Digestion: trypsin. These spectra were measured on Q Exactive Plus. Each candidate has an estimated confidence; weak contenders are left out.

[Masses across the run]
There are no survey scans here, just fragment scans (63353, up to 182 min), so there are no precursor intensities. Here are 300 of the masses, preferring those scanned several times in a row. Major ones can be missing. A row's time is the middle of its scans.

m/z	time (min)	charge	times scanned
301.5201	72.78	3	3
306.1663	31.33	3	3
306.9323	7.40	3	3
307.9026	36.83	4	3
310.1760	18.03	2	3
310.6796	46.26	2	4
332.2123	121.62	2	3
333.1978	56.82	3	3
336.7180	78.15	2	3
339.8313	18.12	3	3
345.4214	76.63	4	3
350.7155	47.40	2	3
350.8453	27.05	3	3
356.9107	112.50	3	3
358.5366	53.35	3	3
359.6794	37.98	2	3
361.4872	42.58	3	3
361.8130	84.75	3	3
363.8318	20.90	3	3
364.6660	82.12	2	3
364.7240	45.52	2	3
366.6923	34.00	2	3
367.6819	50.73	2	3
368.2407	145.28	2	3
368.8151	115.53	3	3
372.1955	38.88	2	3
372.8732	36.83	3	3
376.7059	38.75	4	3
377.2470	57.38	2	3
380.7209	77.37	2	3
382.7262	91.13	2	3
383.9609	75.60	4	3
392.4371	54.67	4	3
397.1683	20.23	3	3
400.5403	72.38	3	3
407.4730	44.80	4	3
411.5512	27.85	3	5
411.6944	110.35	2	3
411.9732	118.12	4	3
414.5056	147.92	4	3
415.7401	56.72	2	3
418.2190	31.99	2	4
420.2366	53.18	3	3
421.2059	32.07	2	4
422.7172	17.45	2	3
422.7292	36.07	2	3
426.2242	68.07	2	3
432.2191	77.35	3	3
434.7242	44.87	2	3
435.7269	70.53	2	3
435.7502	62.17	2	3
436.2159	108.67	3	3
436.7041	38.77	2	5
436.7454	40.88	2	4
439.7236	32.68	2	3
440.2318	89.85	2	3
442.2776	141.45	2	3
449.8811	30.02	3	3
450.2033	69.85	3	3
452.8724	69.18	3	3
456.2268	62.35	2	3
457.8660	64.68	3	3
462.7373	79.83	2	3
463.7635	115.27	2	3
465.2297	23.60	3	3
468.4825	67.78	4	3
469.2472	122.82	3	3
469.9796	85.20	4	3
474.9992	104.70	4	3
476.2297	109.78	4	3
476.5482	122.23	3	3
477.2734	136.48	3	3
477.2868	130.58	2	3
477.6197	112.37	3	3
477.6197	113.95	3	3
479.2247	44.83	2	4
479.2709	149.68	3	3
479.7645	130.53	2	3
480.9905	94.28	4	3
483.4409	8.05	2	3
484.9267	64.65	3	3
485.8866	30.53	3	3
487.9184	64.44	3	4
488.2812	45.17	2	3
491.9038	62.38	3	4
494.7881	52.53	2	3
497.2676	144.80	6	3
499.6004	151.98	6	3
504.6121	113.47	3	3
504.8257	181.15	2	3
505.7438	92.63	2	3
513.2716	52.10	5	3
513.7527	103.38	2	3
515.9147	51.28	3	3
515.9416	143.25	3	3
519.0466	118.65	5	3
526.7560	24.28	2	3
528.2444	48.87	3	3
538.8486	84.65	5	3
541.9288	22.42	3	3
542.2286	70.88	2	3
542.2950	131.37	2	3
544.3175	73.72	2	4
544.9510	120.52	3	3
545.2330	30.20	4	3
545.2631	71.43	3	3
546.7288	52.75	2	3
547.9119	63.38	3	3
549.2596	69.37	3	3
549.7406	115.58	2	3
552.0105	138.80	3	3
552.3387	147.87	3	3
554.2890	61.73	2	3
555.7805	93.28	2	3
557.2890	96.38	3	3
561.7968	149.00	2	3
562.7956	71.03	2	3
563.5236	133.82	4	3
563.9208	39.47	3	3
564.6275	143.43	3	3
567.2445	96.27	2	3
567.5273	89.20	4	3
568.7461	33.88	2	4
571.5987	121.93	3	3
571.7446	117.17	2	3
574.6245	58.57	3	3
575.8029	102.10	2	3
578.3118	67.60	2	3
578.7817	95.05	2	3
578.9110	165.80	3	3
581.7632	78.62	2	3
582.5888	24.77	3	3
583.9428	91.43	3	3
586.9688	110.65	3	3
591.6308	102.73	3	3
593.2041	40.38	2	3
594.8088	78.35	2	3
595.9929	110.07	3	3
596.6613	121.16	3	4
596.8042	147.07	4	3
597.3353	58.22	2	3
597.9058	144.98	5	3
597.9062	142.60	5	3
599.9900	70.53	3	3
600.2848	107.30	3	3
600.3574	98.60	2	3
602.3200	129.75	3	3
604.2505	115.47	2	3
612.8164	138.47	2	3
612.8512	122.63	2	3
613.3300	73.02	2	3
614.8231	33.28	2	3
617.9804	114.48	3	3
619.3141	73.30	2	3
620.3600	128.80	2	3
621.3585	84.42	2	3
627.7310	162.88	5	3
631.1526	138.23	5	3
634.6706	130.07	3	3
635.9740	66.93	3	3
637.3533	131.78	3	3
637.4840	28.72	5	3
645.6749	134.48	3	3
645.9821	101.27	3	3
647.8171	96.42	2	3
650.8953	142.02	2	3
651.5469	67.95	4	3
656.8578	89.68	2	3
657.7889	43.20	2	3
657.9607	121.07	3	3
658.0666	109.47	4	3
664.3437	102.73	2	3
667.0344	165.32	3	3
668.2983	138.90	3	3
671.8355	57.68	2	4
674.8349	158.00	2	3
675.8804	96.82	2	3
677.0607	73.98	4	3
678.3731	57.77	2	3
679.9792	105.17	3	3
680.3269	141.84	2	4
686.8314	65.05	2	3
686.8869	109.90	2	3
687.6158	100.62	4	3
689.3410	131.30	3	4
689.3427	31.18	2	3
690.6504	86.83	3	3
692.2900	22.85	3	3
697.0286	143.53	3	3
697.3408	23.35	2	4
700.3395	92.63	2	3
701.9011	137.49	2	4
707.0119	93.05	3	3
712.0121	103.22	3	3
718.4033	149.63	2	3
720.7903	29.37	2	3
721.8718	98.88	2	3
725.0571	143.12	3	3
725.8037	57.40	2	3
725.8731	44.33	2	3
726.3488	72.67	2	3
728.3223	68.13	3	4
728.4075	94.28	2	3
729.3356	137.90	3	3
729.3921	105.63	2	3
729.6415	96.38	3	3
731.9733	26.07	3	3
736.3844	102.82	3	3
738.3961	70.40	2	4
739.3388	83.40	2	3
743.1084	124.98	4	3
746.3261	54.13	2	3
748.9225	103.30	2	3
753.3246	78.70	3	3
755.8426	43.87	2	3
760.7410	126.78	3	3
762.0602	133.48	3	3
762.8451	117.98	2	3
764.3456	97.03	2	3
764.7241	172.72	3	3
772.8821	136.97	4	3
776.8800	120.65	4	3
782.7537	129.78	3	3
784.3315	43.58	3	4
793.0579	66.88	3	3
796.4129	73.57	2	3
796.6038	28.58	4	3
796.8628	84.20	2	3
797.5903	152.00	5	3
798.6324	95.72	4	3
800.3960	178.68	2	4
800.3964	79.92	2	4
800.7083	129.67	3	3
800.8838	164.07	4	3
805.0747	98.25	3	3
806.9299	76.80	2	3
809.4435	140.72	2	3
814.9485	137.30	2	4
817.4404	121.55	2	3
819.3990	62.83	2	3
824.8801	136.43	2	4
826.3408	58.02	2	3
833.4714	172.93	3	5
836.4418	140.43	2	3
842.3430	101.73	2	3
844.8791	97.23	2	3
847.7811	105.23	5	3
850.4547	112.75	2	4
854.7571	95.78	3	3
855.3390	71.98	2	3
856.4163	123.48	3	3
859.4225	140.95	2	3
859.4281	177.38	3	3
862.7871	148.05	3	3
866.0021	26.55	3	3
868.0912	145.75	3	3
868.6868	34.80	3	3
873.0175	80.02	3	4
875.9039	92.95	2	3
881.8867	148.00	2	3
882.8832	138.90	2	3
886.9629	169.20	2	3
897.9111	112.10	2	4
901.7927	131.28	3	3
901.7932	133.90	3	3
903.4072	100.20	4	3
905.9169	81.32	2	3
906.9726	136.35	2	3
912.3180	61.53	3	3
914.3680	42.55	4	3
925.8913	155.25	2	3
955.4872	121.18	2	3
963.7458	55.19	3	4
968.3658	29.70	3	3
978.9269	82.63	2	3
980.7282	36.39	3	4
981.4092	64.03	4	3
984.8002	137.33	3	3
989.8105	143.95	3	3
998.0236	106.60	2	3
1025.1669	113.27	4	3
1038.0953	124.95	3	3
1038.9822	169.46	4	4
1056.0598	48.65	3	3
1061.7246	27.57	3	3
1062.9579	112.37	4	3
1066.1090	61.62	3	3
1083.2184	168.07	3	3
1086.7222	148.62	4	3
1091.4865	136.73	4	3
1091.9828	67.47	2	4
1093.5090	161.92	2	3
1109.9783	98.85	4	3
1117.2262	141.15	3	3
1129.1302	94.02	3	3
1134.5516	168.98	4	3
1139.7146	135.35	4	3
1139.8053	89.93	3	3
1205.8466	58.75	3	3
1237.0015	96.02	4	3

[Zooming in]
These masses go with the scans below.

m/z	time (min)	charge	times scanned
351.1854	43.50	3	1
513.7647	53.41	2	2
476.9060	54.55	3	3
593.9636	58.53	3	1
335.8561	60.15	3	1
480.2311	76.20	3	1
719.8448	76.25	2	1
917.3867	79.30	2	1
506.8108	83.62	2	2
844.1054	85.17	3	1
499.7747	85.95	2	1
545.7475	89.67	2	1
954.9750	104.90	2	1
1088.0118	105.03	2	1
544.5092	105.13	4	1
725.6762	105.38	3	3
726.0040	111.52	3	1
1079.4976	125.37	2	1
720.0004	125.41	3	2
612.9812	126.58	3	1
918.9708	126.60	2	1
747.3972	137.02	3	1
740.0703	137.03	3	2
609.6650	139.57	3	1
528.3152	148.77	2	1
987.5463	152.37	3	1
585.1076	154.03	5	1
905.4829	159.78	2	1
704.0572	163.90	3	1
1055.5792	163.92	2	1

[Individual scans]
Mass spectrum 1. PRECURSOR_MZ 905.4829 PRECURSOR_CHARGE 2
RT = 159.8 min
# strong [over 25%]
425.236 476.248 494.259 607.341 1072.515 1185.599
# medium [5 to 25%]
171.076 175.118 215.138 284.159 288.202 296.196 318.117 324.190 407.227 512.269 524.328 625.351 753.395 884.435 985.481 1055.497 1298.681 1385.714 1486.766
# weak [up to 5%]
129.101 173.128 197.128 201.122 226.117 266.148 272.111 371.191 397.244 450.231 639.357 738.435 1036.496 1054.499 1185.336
Call: [-17.0265]-QVITSLISTMNDVHLR
Match probability: 99%
Ion assignments: 173.128 [internal-SL-CO]; 175.118 [y(1)]; 197.128 [internal-IT-H2O]; 201.122 [internal-SL]; 215.138 [internal-IT]; 288.202 [y(2)]; 296.196 [a(3)]; 324.190 [b(3)]; 397.244 [a(4)]; 407.227 [b(4)-H2O]; 425.236 [b(4)]; 494.259 [b(5)-H2O]; 512.269 [b(5)]; 524.328 [y(4)]; 607.341 [b(6)-H2O]; 625.351 [b(6)]; 639.357 [y(5)]; 738.435 [b(7)]; 753.395 [y(6)]; 884.435 [y(7)]; 985.481 [y(8)]; 1054.499 [y(9)-H2O]; 1055.497 [y(9)-NH3]; 1072.515 [y(9)]; 1185.599 [y(10)]; 1298.681 [y(11)]; 1486.766 [y(13)]

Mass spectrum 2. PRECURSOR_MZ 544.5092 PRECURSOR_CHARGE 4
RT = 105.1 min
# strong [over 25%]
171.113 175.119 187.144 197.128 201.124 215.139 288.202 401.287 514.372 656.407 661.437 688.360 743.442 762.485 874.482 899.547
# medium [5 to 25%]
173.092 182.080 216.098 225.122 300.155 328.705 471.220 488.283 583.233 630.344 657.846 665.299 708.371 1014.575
Call: QIDNEC[+57.0215]TGNEDHTFLILR
Match probability: 99%
Ion assignments: 175.119 [y(1)]; 225.122 [b(2)-NH3]; 288.202 [y(2)]; 401.287 [y(3)]; 471.220 [b(4)]; 514.372 [y(4)]; 583.233 [b(5)-NH3]; 657.846 [y(11)++]; 661.437 [y(5)]; 708.371 [y(12)++]; 762.485 [y(6)]; 899.547 [y(7)]; 1014.575 [y(8)]

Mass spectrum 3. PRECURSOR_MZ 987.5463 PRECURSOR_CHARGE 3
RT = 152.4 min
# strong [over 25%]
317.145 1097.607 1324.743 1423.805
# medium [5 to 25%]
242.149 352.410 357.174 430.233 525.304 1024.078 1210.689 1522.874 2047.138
Call: TTNINEIQPSVLQVVNLPIVERPVC[+57.0215]K
Match probability: 90%
Ion assignments: 242.149 [internal-IQ]; 317.145 [b(3)]; 357.174 [internal-INE]; 430.233 [b(4)]; 525.304 [internal-PSVLQ]; 1024.078 [y(18)++]; 1097.607 [y(9)]; 1210.689 [y(10)]; 1324.743 [y(11)]; 1423.805 [y(12)]; 1522.874 [y(13)]; 2047.138 [y(18)]

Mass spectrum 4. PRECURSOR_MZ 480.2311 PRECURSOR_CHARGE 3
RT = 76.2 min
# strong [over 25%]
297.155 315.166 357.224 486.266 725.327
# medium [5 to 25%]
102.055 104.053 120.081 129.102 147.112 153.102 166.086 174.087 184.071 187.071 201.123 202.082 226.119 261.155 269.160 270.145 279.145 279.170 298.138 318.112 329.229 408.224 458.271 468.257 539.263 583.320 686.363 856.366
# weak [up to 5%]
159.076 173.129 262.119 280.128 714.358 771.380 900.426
Call: RTVEPMGEMFNK
Match probability: 99%
Ion assignments: 102.055 [imm E]; 104.053 [imm M]; 120.081 [imm F]; 129.102 [y(1)-H2O]; 147.112 [y(1)]; 159.076 [internal-GE-CO]; 173.129 [internal-TV-CO]; 187.071 [internal-GE]; 201.123 [internal-TV]; 261.155 [y(2)]; 262.119 [internal-FN]; 318.112 [internal-MGE]; 329.229 [a(3)]; 357.224 [b(3)]; 408.224 [y(3)]; 458.271 [a(4)]; 468.257 [b(4)-H2O]; 486.266 [b(4)]; 539.263 [y(4)]; 583.320 [b(5)]; 686.363 [a(6)]; 714.358 [b(6)]; 725.327 [y(6)]; 771.380 [b(7)]; 856.366 [y(7)]; 900.426 [b(8)]

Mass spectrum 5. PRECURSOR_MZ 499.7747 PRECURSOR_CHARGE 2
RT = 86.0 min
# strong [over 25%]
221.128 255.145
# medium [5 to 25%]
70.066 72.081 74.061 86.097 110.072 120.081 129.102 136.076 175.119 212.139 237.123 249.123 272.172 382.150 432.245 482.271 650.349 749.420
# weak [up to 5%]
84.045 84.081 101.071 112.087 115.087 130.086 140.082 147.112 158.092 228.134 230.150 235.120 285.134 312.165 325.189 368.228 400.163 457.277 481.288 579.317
Call: TFVAFPSTK with an M+1 precursor
Match probability: 99%
Ion assignments: 70.066 [imm P]; 72.081 [imm V]; 74.061 [a(1)]; 84.081 [imm K-NH3]; 120.081 [imm F]; 129.102 [y(1)-H2O]; 130.086 [y(1)-NH3]; 147.112 [y(1)]; 221.128 [a(2)]; 230.150 [y(2)-H2O]; 249.123 [b(2)]; 432.245 [y(4)]; 579.317 [y(5)]; 650.349 [y(6)]; 749.420 [y(7)]

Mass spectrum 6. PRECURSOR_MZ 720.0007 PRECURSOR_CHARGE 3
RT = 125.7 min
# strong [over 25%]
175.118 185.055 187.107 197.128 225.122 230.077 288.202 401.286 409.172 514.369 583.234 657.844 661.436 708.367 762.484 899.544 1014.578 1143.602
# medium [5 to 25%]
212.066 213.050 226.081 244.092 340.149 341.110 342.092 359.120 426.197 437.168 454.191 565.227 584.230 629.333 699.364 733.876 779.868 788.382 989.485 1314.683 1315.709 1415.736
Relative to scan 2, this peptide measures about 17.03 Da lighter. The peaks in common include scan 2's y(3), y(4), y(5), y(6), y(7), y(8), y(11)++ and y(12)++. Moved by the same mass: scan 2's b(4) to 454.191.
Call: [-17.0265]-QIDNEC[+57.0215]TGNEDHTFLILR
Match probability: 99%
Ion assignments: 175.118 [y(1)]; 197.128 [a(2)]; 225.122 [b(2)]; 226.081 [internal-NE-H2O]; 230.077 [internal-DN]; 244.092 [internal-NE]; 288.202 [y(2)]; 340.149 [b(3)]; 341.110 [internal-DNE-H2O]; 359.120 [internal-DNE]; 401.286 [y(3)]; 426.197 [a(4)]; 437.168 [b(4)-NH3]; 454.191 [b(4)]; 514.369 [y(4)]; 565.227 [b(5)-H2O]; 583.234 [b(5)]; 629.333 [y(10)++]; 657.844 [y(11)++]; 661.436 [y(5)]; 699.364 [y(12)-H2O++]; 708.367 [y(12)++]; 762.484 [y(6)]; 779.868 [y(13)-NH3++]; 788.382 [y(13)++]; 899.544 [y(7)]; 1014.578 [y(8)]; 1143.602 [y(9)]; 1314.683 [y(11)]; 1415.736 [y(12)]

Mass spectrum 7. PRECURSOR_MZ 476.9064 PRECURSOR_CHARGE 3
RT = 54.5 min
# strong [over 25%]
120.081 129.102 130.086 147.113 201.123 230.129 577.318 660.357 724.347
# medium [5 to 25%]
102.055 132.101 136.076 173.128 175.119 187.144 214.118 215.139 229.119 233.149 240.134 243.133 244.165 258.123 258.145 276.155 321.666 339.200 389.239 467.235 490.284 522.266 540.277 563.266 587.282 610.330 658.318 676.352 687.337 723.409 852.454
Call: EKVNSFM[+15.9949]STLEK
Match probability: 99%
Ion assignments: 102.055 [a(1)]; 120.081 [imm F]; 129.102 [y(1)-H2O]; 130.086 [y(1)-NH3]; 147.113 [y(1)]; 187.144 [internal-TL-CO]; 214.118 [internal-VN]; 215.139 [internal-TL]; 240.134 [b(2)-H2O]; 243.133 [internal-LE]; 258.145 [b(2)]; 276.155 [y(2)]; 339.200 [b(3)-H2O]; 389.239 [y(3)]; 490.284 [y(4)]; 540.277 [b(5)-H2O]; 577.318 [y(5)]; 660.357 [y(6)-CH4SO]; 724.347 [y(6)]

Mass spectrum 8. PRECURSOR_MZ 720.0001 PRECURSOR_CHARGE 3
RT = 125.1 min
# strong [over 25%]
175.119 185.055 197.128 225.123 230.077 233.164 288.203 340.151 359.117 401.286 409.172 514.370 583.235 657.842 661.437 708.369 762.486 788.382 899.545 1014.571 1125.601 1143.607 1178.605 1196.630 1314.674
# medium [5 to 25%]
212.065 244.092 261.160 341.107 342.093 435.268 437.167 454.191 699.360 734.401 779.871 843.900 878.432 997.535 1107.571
The same precursor as scan 6. Shared peaks include scan 6's y(6), y(7), y(8), y(9), y(11), y(11)++, y(12)++ and y(13)++.
Call: [-17.0265]-QIDNEC[+57.0215]TGNEDHTFLILR
Match probability: 99%
Ion assignments: 175.119 [y(1)]; 197.128 [a(2)]; 225.123 [b(2)]; 230.077 [internal-DN]; 233.164 [internal-FL-CO]; 244.092 [internal-NE]; 261.160 [internal-FL]; 288.203 [y(2)]; 340.151 [b(3)]; 341.107 [internal-DNE-H2O]; 359.117 [internal-DNE]; 401.286 [y(3)]; 437.167 [b(4)-NH3]; 454.191 [b(4)]; 514.370 [y(4)]; 583.235 [b(5)]; 657.842 [y(11)++]; 661.437 [y(5)]; 699.360 [y(12)-H2O++]; 708.369 [y(12)++]; 762.486 [y(6)]; 779.871 [y(13)-NH3++]; 788.382 [y(13)++]; 843.900 [y(14)-H2O++]; 899.545 [y(7)]; 1014.571 [y(8)]; 1125.601 [y(9)-H2O]; 1143.607 [y(9)]; 1314.674 [y(11)]

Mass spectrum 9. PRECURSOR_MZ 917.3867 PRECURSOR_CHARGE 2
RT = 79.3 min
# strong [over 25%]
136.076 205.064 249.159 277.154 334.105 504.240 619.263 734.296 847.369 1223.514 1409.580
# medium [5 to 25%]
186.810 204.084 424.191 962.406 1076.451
Call: YIM[+15.9949]GEFNDLDDNNEK with an M+1 precursor
Match probability: 99%
Ion assignments: 136.076 [imm Y]; 205.064 [internal-M[+15.9949]G]; 249.159 [a(2)]; 277.154 [b(2)]; 334.105 [internal-M[+15.9949]GE]; 424.191 [b(3)]; 504.240 [y(4)]; 619.263 [y(5)]; 734.296 [y(6)]; 847.369 [y(7)]; 962.406 [y(8)]; 1076.451 [y(9)]; 1223.514 [y(10)]; 1409.580 [y(12)]

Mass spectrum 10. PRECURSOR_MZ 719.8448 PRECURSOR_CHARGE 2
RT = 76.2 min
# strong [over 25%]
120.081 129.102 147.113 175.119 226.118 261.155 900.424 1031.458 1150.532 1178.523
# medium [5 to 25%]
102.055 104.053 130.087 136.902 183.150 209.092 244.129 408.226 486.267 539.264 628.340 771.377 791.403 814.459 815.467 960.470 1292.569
The same neutral mass as scan 4, in a different charge state and at about the same time. Recurring here: scan 4's b(4), b(7), b(8), y(1), y(2), y(3) and y(4).
Call: RTVEPMGEMFNK
Match probability: 99%
Ion assignments: 102.055 [imm E]; 104.053 [imm M]; 120.081 [imm F]; 129.102 [y(1)-H2O]; 130.087 [y(1)-NH3]; 147.113 [y(1)]; 244.129 [y(2)-NH3]; 261.155 [y(2)]; 408.226 [y(3)]; 486.267 [b(4)]; 539.264 [y(4)]; 771.377 [b(7)]; 900.424 [b(8)]; 1031.458 [b(9)]; 1150.532 [a(10)]; 1178.523 [b(10)]; 1292.569 [b(11)]

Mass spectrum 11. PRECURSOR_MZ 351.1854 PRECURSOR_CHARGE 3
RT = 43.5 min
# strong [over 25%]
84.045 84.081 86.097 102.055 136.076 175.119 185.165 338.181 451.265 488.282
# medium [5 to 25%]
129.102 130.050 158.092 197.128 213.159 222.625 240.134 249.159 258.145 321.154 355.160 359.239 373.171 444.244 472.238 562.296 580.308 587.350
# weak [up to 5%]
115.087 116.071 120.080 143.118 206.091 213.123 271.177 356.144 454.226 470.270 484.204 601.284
Call: KEDVELYR
Match probability: 99%
Ion assignments: 84.045 [imm E-H2O]; 84.081 [imm K-NH3]; 86.097 [imm L/I]; 102.055 [imm E]; 136.076 [imm Y]; 158.092 [y(1)-NH3]; 175.119 [y(1)]; 240.134 [b(2)-H2O]; 258.145 [b(2)]; 321.154 [y(2)-NH3]; 338.181 [y(2)]; 355.160 [b(3)-H2O]; 356.144 [b(3)-NH3]; 373.171 [b(3)]; 444.244 [a(4)]; 451.265 [y(3)]; 454.226 [b(4)-H2O]; 472.238 [b(4)]; 562.296 [y(4)-H2O]; 580.308 [y(4)]; 601.284 [b(5)]

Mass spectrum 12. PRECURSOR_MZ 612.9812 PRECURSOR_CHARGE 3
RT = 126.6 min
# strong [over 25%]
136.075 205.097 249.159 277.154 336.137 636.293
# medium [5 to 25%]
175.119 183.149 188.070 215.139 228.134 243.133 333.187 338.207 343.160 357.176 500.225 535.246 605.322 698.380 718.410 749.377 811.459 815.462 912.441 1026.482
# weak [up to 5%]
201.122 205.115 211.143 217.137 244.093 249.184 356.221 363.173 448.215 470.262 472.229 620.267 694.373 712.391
Call: EIILNEVNYITSDSAR
Match probability: 99%
Ion assignments: 136.075 [imm Y]; 175.119 [y(1)]; 215.139 [a(2)]; 243.133 [b(2)]; 333.187 [y(3)]; 338.207 [b(3)-H2O]; 343.160 [internal-NEV]; 356.221 [b(3)]; 357.176 [internal-LNE]; 448.215 [y(4)]; 470.262 [internal-ILNE]; 535.246 [y(5)]; 636.293 [y(6)]; 694.373 [b(6)-H2O]; 712.391 [b(6)]; 749.377 [y(7)]; 811.459 [b(7)]; 912.441 [y(8)]; 1026.482 [y(9)]

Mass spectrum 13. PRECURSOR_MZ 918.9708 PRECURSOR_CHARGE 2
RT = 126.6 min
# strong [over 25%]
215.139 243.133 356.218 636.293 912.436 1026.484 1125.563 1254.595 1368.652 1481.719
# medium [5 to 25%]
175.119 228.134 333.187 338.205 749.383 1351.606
The same neutral mass as scan 12, at another charge and at about the same time. Shared peaks include that scan's b(2), b(3), y(1), y(3), y(6), y(7), y(8) and y(9).
Call: EIILNEVNYITSDSAR
Match probability: 99%
Ion assignments: 175.119 [y(1)]; 215.139 [a(2)]; 228.134 [internal-LN]; 243.133 [b(2)]; 333.187 [y(3)]; 338.205 [b(3)-H2O]; 356.218 [b(3)]; 636.293 [y(6)]; 749.383 [y(7)]; 912.436 [y(8)]; 1026.484 [y(9)]; 1125.563 [y(10)]; 1254.595 [y(11)]; 1351.606 [y(12)-NH3]; 1481.719 [y(13)]

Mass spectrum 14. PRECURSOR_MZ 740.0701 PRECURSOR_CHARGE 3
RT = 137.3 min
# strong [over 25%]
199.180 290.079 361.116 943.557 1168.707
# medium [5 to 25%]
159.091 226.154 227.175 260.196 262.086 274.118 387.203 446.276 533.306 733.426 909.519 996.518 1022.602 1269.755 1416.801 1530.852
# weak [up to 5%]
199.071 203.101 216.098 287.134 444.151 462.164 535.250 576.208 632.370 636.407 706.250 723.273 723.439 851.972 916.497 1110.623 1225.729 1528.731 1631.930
Call: LIC[+57.0215]EATNFTPKPITVSWLK
Match probability: 99%
Ion assignments: 159.091 [imm W]; 199.180 [a(2)]; 216.098 [internal-TN]; 226.154 [internal-PK]; 227.175 [b(2)]; 260.196 [y(2)]; 262.086 [internal-C[+57.0215]E-CO]; 274.118 [internal-SW]; 287.134 [internal-ATN]; 290.079 [internal-C[+57.0215]E]; 361.116 [internal-C[+57.0215]EA]; 387.203 [b(3)]; 446.276 [y(3)]; 462.164 [internal-C[+57.0215]EAT]; 533.306 [y(4)]; 632.370 [y(5)]; 636.407 [internal-PKPITV]; 733.426 [y(6)]; 851.972 [y(15)++]; 916.497 [y(16)++]; 943.557 [y(8)]; 996.518 [y(17)++]; 1168.707 [y(10)]; 1269.755 [y(11)]; 1416.801 [y(12)]; 1530.852 [y(13)]; 1631.930 [y(14)]

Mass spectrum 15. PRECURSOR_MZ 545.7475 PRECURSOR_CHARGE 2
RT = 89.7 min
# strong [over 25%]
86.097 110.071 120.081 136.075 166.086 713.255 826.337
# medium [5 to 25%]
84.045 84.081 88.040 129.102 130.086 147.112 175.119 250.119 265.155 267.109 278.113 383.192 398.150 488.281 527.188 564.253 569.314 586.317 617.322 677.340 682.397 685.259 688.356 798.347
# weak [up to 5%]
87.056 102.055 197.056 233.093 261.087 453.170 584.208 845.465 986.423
Call: MEHEGEIVF
Match probability: 99%
Ion assignments: 84.045 [imm E-H2O]; 86.097 [imm L/I]; 102.055 [imm E]; 110.071 [imm H]; 120.081 [imm F]; 166.086 [y(1)]; 233.093 [a(2)]; 261.087 [b(2)]; 265.155 [y(2)]; 267.109 [internal-EH]; 398.150 [b(3)]; 453.170 [internal-EHEG]; 527.188 [b(4)]; 584.208 [b(5)]; 685.259 [a(6)]; 713.255 [b(6)]; 798.347 [a(7)]; 826.337 [b(7)]

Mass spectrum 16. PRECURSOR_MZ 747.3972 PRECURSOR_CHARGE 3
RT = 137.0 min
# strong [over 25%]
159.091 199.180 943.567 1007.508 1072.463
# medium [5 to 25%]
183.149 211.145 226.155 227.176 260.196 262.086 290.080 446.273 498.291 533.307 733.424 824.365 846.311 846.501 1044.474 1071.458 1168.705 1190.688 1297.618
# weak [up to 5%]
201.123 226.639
Compared with scan 14, this peptide measures about 21.98 Da heavier. Recurring here: scan 14's b(2), y(2), y(3), y(4), y(6), y(8) and y(10). Shifted by that mass, divided by the ion's charge: that scan's y(17)++ to 1007.508.
Call: LIC[+57.0215]EATNFTPKPITVSWLK, carrying a sodium ion in place of a proton (+21.982 Da) at an undetermined site
Match probability: 90%
Ion assignments: 159.091 [imm W]; 183.149 [internal-PI-CO]; 199.180 [a(2)]; 201.123 [internal-TV]; 211.145 [internal-PI]; 226.155 [internal-PK]; 227.176 [b(2)]; 260.196 [y(2)]; 446.273 [y(3)]; 498.291 [internal-PITVS]; 533.307 [y(4)]; 733.424 [y(6)]; 824.365 [b(7)]; 846.501 [y(7)]; 943.567 [y(8)]; 1007.508 [y(17)++]; 1044.474 [a(9)]; 1072.463 [b(9)]; 1168.705 [y(10)]; 1297.618 [b(11)]

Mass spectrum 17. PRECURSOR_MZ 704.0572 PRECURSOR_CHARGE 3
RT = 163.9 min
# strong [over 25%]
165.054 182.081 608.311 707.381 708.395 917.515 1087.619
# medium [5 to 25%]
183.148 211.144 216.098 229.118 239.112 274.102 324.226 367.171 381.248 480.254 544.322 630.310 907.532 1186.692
Call: THQLQVPLLGVLDLSTNVY
Match probability: 99%
Ion assignments: 182.081 [y(1)]; 183.148 [internal-PL-CO]; 211.144 [internal-PL]; 216.098 [internal-TN]; 229.118 [internal-LD]; 239.112 [b(2)]; 324.226 [internal-PLL]; 367.171 [b(3)]; 381.248 [internal-PLLG]; 480.254 [b(4)]; 608.311 [b(5)]; 707.381 [b(6)]; 917.515 [b(8)]; 1087.619 [b(10)]; 1186.692 [b(11)]

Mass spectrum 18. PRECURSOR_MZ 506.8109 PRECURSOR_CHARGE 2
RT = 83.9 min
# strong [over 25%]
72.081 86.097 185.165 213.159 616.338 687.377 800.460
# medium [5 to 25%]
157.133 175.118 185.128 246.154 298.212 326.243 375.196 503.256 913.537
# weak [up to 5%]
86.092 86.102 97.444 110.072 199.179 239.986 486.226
Call: VLLELAGAAR
Match probability: 98%
Ion assignments: 72.081 [imm V]; 86.097 [imm L/I]; 157.133 [internal-LA-CO]; 175.118 [y(1)]; 185.128 [internal-LA]; 185.165 [a(2)]; 213.159 [b(2)]; 246.154 [y(2)]; 326.243 [b(3)]; 687.377 [y(7)]; 800.460 [y(8)]; 913.537 [y(9)]

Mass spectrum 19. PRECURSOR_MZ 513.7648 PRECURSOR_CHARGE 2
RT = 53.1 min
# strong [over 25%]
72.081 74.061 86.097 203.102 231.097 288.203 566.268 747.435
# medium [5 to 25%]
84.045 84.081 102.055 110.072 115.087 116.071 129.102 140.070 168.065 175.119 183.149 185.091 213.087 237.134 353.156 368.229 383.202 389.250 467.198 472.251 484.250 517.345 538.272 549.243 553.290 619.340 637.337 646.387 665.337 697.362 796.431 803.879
Call: TEVNTNHVL
Match probability: 60%
Ion assignments: 72.081 [imm V]; 74.061 [a(1)]; 84.045 [imm E-H2O]; 86.097 [imm L/I]; 102.055 [imm E]; 110.072 [imm H]; 203.102 [a(2)]; 213.087 [b(2)-H2O]; 231.097 [b(2)]; 237.134 [internal-HV]; 353.156 [internal-TNH]; 368.229 [y(3)]; 467.198 [internal-NTNH]; 697.362 [y(6)]; 796.431 [y(7)]

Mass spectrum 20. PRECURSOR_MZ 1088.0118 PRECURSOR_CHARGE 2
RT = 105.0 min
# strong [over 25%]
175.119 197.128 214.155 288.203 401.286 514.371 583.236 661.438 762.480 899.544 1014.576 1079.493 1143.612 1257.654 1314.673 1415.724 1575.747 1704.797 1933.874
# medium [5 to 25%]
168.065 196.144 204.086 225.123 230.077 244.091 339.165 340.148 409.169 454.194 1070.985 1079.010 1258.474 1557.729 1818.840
Same neutral mass as scan 2, in a different charge state and at about the same time. Recurring here: scan 2's y(1), y(2), y(3), y(4), y(5), y(6), y(7) and y(8).
Call: QIDNEC[+57.0215]TGNEDHTFLILR
Match probability: 99%
Ion assignments: 175.119 [y(1)]; 214.155 [a(2)]; 225.123 [b(2)-NH3]; 230.077 [internal-DN]; 244.091 [internal-NE]; 288.203 [y(2)]; 339.165 [b(3)-H2O]; 340.148 [b(3)-NH3]; 401.286 [y(3)]; 454.194 [b(4)-NH3]; 514.371 [y(4)]; 583.236 [b(5)-NH3]; 661.438 [y(5)]; 762.480 [y(6)]; 899.544 [y(7)]; 1014.576 [y(8)]; 1079.010 [precursor-H2O++]; 1079.493 [precursor-NH3++]; 1143.612 [y(9)]; 1257.654 [y(10)]; 1314.673 [y(11)]; 1415.724 [y(12)]; 1575.747 [y(13)]; 1704.797 [y(14)]; 1818.840 [y(15)]; 1933.874 [y(16)]

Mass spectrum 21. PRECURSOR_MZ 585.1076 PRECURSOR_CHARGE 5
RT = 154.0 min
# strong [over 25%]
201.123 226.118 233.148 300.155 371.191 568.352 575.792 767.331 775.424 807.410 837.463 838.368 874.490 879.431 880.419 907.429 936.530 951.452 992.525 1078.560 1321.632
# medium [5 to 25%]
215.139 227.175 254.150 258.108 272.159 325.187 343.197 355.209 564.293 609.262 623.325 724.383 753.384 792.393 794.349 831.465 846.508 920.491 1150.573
Call: no reliable match

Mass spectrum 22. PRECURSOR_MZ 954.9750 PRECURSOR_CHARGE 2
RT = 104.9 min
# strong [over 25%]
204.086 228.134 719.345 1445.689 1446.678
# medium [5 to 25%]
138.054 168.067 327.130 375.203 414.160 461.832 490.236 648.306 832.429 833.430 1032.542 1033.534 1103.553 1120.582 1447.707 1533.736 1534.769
Call: LNFSPNDSSILASASNNR with an M+2 precursor
Match probability: 85%
Ion assignments: 228.134 [b(2)]; 327.130 [internal-PND]; 375.203 [b(3)]; 414.160 [internal-SPND]; 490.236 [y(4)]; 648.306 [y(6)]; 719.345 [y(7)]; 832.429 [y(8)]; 833.430 [y(8) isotope]; 1032.542 [y(10)]; 1445.689 [y(14)]

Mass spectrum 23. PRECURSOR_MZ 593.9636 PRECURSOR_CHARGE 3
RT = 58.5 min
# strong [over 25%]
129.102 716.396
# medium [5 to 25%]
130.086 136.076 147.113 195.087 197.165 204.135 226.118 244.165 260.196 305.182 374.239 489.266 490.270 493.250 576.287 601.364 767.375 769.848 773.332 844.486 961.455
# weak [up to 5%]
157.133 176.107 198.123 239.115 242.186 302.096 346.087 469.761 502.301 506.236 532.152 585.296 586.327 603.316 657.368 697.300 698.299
Call: KLADDDDYKDVQNLK
Match probability: 99%
Ion assignments: 129.102 [y(1)-H2O]; 130.086 [y(1)-NH3]; 136.076 [imm Y]; 147.113 [y(1)]; 242.186 [b(2)]; 260.196 [y(2)]; 302.096 [internal-ADD]; 346.087 [internal-DDD]; 374.239 [y(3)]; 502.301 [y(4)]; 601.364 [y(5)]; 716.396 [y(6)]; 769.848 [y(13)++]; 773.332 [b(7)]; 844.486 [y(7)]

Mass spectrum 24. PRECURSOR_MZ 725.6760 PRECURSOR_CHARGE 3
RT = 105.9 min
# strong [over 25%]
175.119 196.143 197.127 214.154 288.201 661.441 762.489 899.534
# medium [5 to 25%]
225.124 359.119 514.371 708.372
Same neutral mass as scan 2, in a different charge state. The peaks in common include that scan's y(1), y(2), y(4), y(5), y(6), y(7) and y(12)++.
Call: QIDNEC[+57.0215]TGNEDHTFLILR
Match probability: 90%
Ion assignments: 175.119 [y(1)]; 214.154 [a(2)]; 225.124 [b(2)-NH3]; 288.201 [y(2)]; 359.119 [internal-DNE]; 514.371 [y(4)]; 661.441 [y(5)]; 708.372 [y(12)++]; 762.489 [y(6)]; 899.534 [y(7)]

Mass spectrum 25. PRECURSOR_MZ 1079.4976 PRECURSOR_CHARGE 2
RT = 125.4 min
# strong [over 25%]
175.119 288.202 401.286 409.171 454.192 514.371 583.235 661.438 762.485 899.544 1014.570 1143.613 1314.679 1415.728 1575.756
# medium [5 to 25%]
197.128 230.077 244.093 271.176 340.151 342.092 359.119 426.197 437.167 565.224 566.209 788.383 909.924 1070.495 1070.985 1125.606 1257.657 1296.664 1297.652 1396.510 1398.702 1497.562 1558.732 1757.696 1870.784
Same neutral mass as scan 6, at another charge and at about the same time. Recurring here: that scan's y(5), y(6), y(7), y(8), y(9), y(11), y(12) and y(13)++.
Call: [-17.0265]-QIDNEC[+57.0215]TGNEDHTFLILR
Match probability: 99%
Ion assignments: 175.119 [y(1)]; 197.128 [a(2)]; 230.077 [internal-DN]; 244.093 [internal-NE]; 271.176 [y(2)-NH3]; 288.202 [y(2)]; 340.151 [b(3)]; 359.119 [internal-DNE]; 401.286 [y(3)]; 426.197 [a(4)]; 437.167 [b(4)-NH3]; 454.192 [b(4)]; 514.371 [y(4)]; 565.224 [b(5)-H2O]; 566.209 [b(5)-NH3]; 583.235 [b(5)]; 661.438 [y(5)]; 762.485 [y(6)]; 788.383 [y(13)++]; 899.544 [y(7)]; 909.924 [y(15)++]; 1014.570 [y(8)]; 1070.495 [precursor-H2O++]; 1070.985 [precursor-NH3++]; 1125.606 [y(9)-H2O]; 1143.613 [y(9)]; 1257.657 [y(10)]; 1296.664 [y(11)-H2O]; 1297.652 [y(11)-NH3]; 1314.679 [y(11)]; 1396.510 [b(12)]; 1398.702 [y(12)-NH3]; 1415.728 [y(12)]; 1497.562 [b(13)]; 1558.732 [y(13)-NH3]; 1575.756 [y(13)]; 1757.696 [b(15)]; 1870.784 [b(16)]

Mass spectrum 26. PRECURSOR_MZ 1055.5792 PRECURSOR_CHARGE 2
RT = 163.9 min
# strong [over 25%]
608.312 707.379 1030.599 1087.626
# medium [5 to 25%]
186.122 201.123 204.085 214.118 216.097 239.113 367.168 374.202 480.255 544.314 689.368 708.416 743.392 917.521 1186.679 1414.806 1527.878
Same neutral mass as scan 17, in a different charge state and at about the same time. Shared peaks include scan 17's b(2), b(3), b(4), b(5), b(6), b(8), b(10) and b(11).
Call: THQLQVPLLGVLDLSTNVY
Match probability: 99%
Ion assignments: 186.122 [internal-NV-CO]; 201.123 [internal-LS]; 214.118 [internal-NV]; 216.097 [internal-TN]; 239.113 [b(2)]; 367.168 [b(3)]; 480.255 [b(4)]; 544.314 [b(10)++]; 608.312 [b(5)]; 689.368 [b(6)-H2O]; 707.379 [b(6)]; 917.521 [b(8)]; 1030.599 [b(9)]; 1087.626 [b(10)]; 1186.679 [b(11)]; 1414.806 [b(13)]; 1527.878 [b(14)]

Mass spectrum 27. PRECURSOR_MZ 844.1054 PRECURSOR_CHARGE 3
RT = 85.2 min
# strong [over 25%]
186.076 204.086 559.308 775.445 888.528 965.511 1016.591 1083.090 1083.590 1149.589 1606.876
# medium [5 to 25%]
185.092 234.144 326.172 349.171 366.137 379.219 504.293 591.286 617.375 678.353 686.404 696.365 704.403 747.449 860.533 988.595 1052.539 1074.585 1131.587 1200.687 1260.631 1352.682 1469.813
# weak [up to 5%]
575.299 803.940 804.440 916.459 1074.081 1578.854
Call: RTFVLSAIQPSPTAHPIDSK with O-linked sugar of composition HexNAc1Hex1 (+365.132 Da) (unlocalised)
Match probability: 90%
Ion assignments: 185.092 [internal-PS]; 186.076 [HexNAc-H2O oxonium]; 204.086 [HexNAc oxonium]; 234.144 [y(2)]; 326.172 [internal-PID]; 349.171 [y(3)]; 366.137 [HexHexNAc oxonium]; 379.219 [b(7)-H2O++]; 504.293 [b(4)]; 559.308 [y(5)]; 575.299 [y(11)++]; 591.286 [internal-PSPTAH]; 617.375 [b(5)]; 678.353 [y(6)-H2O]; 686.404 [b(6)-H2O]; 696.365 [y(6)]; 704.403 [b(6)]; 747.449 [a(7)]; 775.445 [b(7)]; 803.940 [b(15)++]; 804.440 [b(15)++ isotope]; 860.533 [a(8)]; 888.528 [b(8)]; 965.511 [y(9)]; 988.595 [a(9)]; 1016.591 [b(9)]; 1052.539 [y(10)]; 1083.090 [Y0++]; 1083.590 [Y0++ isotope]; 1131.587 [y(11)-H2O]; 1149.589 [y(11)]; 1200.687 [b(11)]; 1260.631 [y(12)-NH3]; 1469.813 [b(14)]; 1606.876 [b(15)]

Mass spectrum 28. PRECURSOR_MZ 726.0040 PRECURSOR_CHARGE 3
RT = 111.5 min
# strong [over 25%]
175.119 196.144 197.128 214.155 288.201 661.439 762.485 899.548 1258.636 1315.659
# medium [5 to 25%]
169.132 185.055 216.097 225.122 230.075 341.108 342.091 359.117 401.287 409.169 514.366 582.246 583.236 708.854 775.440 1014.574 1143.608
Relative to scan 20, this peptide measures about 0.98 Da heavier. Recurring here: scan 20's y(2), y(3), y(4), y(5), y(6), y(7), y(8) and y(9). Moved by the same mass: that scan's y(10) to 1258.636, y(11) to 1315.659.
Call: QIDNEC[+57.0215]TGN[+0.9840]EDHTFLILR
Match probability: 95%
Ion assignments: 175.119 [y(1)]; 214.155 [a(2)]; 225.122 [b(2)-NH3]; 230.075 [internal-DN]; 288.201 [y(2)]; 341.108 [internal-DNE-H2O]; 359.117 [internal-DNE]; 401.287 [y(3)]; 514.366 [y(4)]; 582.246 [b(5)-H2O]; 583.236 [b(5)-NH3]; 661.439 [y(5)]; 708.854 [y(12)++]; 762.485 [y(6)]; 899.548 [y(7)]; 1014.574 [y(8)]; 1143.608 [y(9)]; 1258.636 [y(10)]; 1315.659 [y(11)]

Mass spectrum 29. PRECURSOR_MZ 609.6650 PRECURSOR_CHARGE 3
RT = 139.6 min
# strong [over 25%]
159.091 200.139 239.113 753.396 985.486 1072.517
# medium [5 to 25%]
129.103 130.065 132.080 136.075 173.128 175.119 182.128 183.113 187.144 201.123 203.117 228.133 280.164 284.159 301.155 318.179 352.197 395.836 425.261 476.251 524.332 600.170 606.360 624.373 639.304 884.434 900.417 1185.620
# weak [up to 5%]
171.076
Against scan 1, this peptide measures about 17.02 Da heavier. The peaks in common include that scan's y(1), y(4), y(6), y(7), y(8), y(9) and y(10).
Call: QVITSLISTMNDVHLR
Match probability: 99%
Ion assignments: 175.119 [y(1)]; 200.139 [a(2)]; 228.133 [b(2)]; 425.261 [y(3)]; 524.332 [y(4)]; 624.373 [b(6)-H2O]; 753.396 [y(6)]; 884.434 [y(7)]; 985.486 [y(8)]; 1072.517 [y(9)]; 1185.620 [y(10)]

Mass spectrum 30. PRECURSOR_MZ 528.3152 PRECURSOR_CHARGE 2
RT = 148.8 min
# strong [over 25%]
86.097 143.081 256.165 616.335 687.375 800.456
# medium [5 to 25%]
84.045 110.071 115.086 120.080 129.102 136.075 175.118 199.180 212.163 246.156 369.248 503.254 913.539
Relative to scan 18, the neutral mass is about 43.01 Da heavier. Shared peaks include that scan's y(1), y(2), y(7), y(8) and y(9). Shifted by that mass: scan 18's b(2) to 256.165, b(3) to 369.248.
Call: [+43.0058]-VLLELAGAAR
Match probability: 85%
Ion assignments: 84.045 [imm E-H2O]; 86.097 [imm L/I]; 115.086 [a(1)]; 143.081 [b(1)]; 175.118 [y(1)]; 246.156 [y(2)]; 256.165 [b(2)]; 369.248 [b(3)]; 687.375 [y(7)]; 800.456 [y(8)]; 913.539 [y(9)]

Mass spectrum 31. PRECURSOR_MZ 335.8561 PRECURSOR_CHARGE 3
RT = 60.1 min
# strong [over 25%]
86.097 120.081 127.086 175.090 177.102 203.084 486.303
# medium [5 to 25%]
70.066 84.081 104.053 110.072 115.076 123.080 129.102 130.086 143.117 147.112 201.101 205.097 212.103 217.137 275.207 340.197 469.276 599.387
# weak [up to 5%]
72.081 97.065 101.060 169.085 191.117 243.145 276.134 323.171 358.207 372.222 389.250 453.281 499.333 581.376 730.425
Call: GFAMLPNKK
Match probability: 99%
Ion assignments: 70.066 [imm P]; 84.081 [imm K-NH3]; 86.097 [imm L/I]; 104.053 [imm M]; 120.081 [imm F]; 129.102 [y(1)-H2O]; 130.086 [y(1)-NH3]; 147.112 [y(1)]; 175.090 [internal-AM-CO]; 177.102 [a(2)]; 203.084 [internal-AM]; 205.097 [b(2)]; 212.103 [internal-PN]; 243.145 [internal-NK]; 275.207 [y(2)]; 276.134 [b(3)]; 340.197 [internal-PNK]; 372.222 [y(3)-NH3]; 389.250 [y(3)]; 453.281 [internal-LPNK]; 469.276 [y(4)-NH3]; 486.303 [y(4)]; 599.387 [y(5)]; 730.425 [y(6)]

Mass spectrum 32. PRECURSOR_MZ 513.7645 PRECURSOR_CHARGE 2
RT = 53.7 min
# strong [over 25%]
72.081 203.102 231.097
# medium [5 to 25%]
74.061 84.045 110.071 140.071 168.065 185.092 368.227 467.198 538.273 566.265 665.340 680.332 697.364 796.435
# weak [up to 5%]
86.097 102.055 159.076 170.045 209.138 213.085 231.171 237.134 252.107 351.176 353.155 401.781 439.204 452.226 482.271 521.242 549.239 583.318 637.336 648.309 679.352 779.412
Call: TEVNTNHVL
Match probability: 99%
Ion assignments: 72.081 [imm V]; 74.061 [a(1)]; 84.045 [imm E-H2O]; 86.097 [imm L/I]; 102.055 [imm E]; 110.071 [imm H]; 203.102 [a(2)]; 209.138 [internal-HV-CO]; 213.085 [b(2)-H2O]; 231.097 [b(2)]; 231.171 [y(2)]; 237.134 [internal-HV]; 252.107 [internal-NH]; 351.176 [internal-NHV]; 353.155 [internal-TNH]; 368.227 [y(3)]; 439.204 [b(8)-H2O++]; 452.226 [internal-TNHV]; 467.198 [internal-NTNH]; 482.271 [y(4)]; 583.318 [y(5)]; 679.352 [y(6)-H2O]; 680.332 [y(6)-NH3]; 697.364 [y(6)]; 779.412 [y(7)-NH3]; 796.435 [y(7)]

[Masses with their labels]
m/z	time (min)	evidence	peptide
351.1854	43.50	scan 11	KEDVELYR
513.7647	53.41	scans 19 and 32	TEVNTNHVL
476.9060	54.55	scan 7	EKVNSFM[+15.9949]STLEK
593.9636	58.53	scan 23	KLADDDDYKDVQNLK
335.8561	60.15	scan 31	GFAMLPNKK
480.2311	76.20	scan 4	RTVEPMGEMFNK
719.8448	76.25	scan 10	RTVEPMGEMFNK
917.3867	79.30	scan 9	YIM[+15.9949]GEFNDLDDNNEK with an M+1 precursor
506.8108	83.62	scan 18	VLLELAGAAR
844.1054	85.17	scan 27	RTFVLSAIQPSPTAHPIDSK, carrying O-linked sugar of composition HexNAc1Hex1 (+365.132 Da) at an undetermined site
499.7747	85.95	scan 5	TFVAFPSTK with an M+1 precursor
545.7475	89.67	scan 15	MEHEGEIVF
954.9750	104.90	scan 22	LNFSPNDSSILASASNNR with an M+2 precursor
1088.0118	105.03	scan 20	QIDNEC[+57.0215]TGNEDHTFLILR
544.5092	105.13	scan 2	QIDNEC[+57.0215]TGNEDHTFLILR
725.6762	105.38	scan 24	QIDNEC[+57.0215]TGNEDHTFLILR
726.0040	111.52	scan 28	QIDNEC[+57.0215]TGN[+0.9840]EDHTFLILR
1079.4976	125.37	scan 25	[-17.0265]-QIDNEC[+57.0215]TGNEDHTFLILR
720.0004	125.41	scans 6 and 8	[-17.0265]-QIDNEC[+57.0215]TGNEDHTFLILR
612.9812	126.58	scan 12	EIILNEVNYITSDSAR
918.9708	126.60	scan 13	EIILNEVNYITSDSAR
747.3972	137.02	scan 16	LIC[+57.0215]EATNFTPKPITVSWLK and a sodium ion in place of a proton (+21.982 Da), position not fixed by the fragments
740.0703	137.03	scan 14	LIC[+57.0215]EATNFTPKPITVSWLK
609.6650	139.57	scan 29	QVITSLISTMNDVHLR
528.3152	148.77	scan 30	[+43.0058]-VLLELAGAAR
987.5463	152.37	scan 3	TTNINEIQPSVLQVVNLPIVERPVC[+57.0215]K
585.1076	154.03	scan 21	unknown
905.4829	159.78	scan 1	[-17.0265]-QVITSLISTMNDVHLR
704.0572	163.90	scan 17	THQLQVPLLGVLDLSTNVY
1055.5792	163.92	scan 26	THQLQVPLLGVLDLSTNVY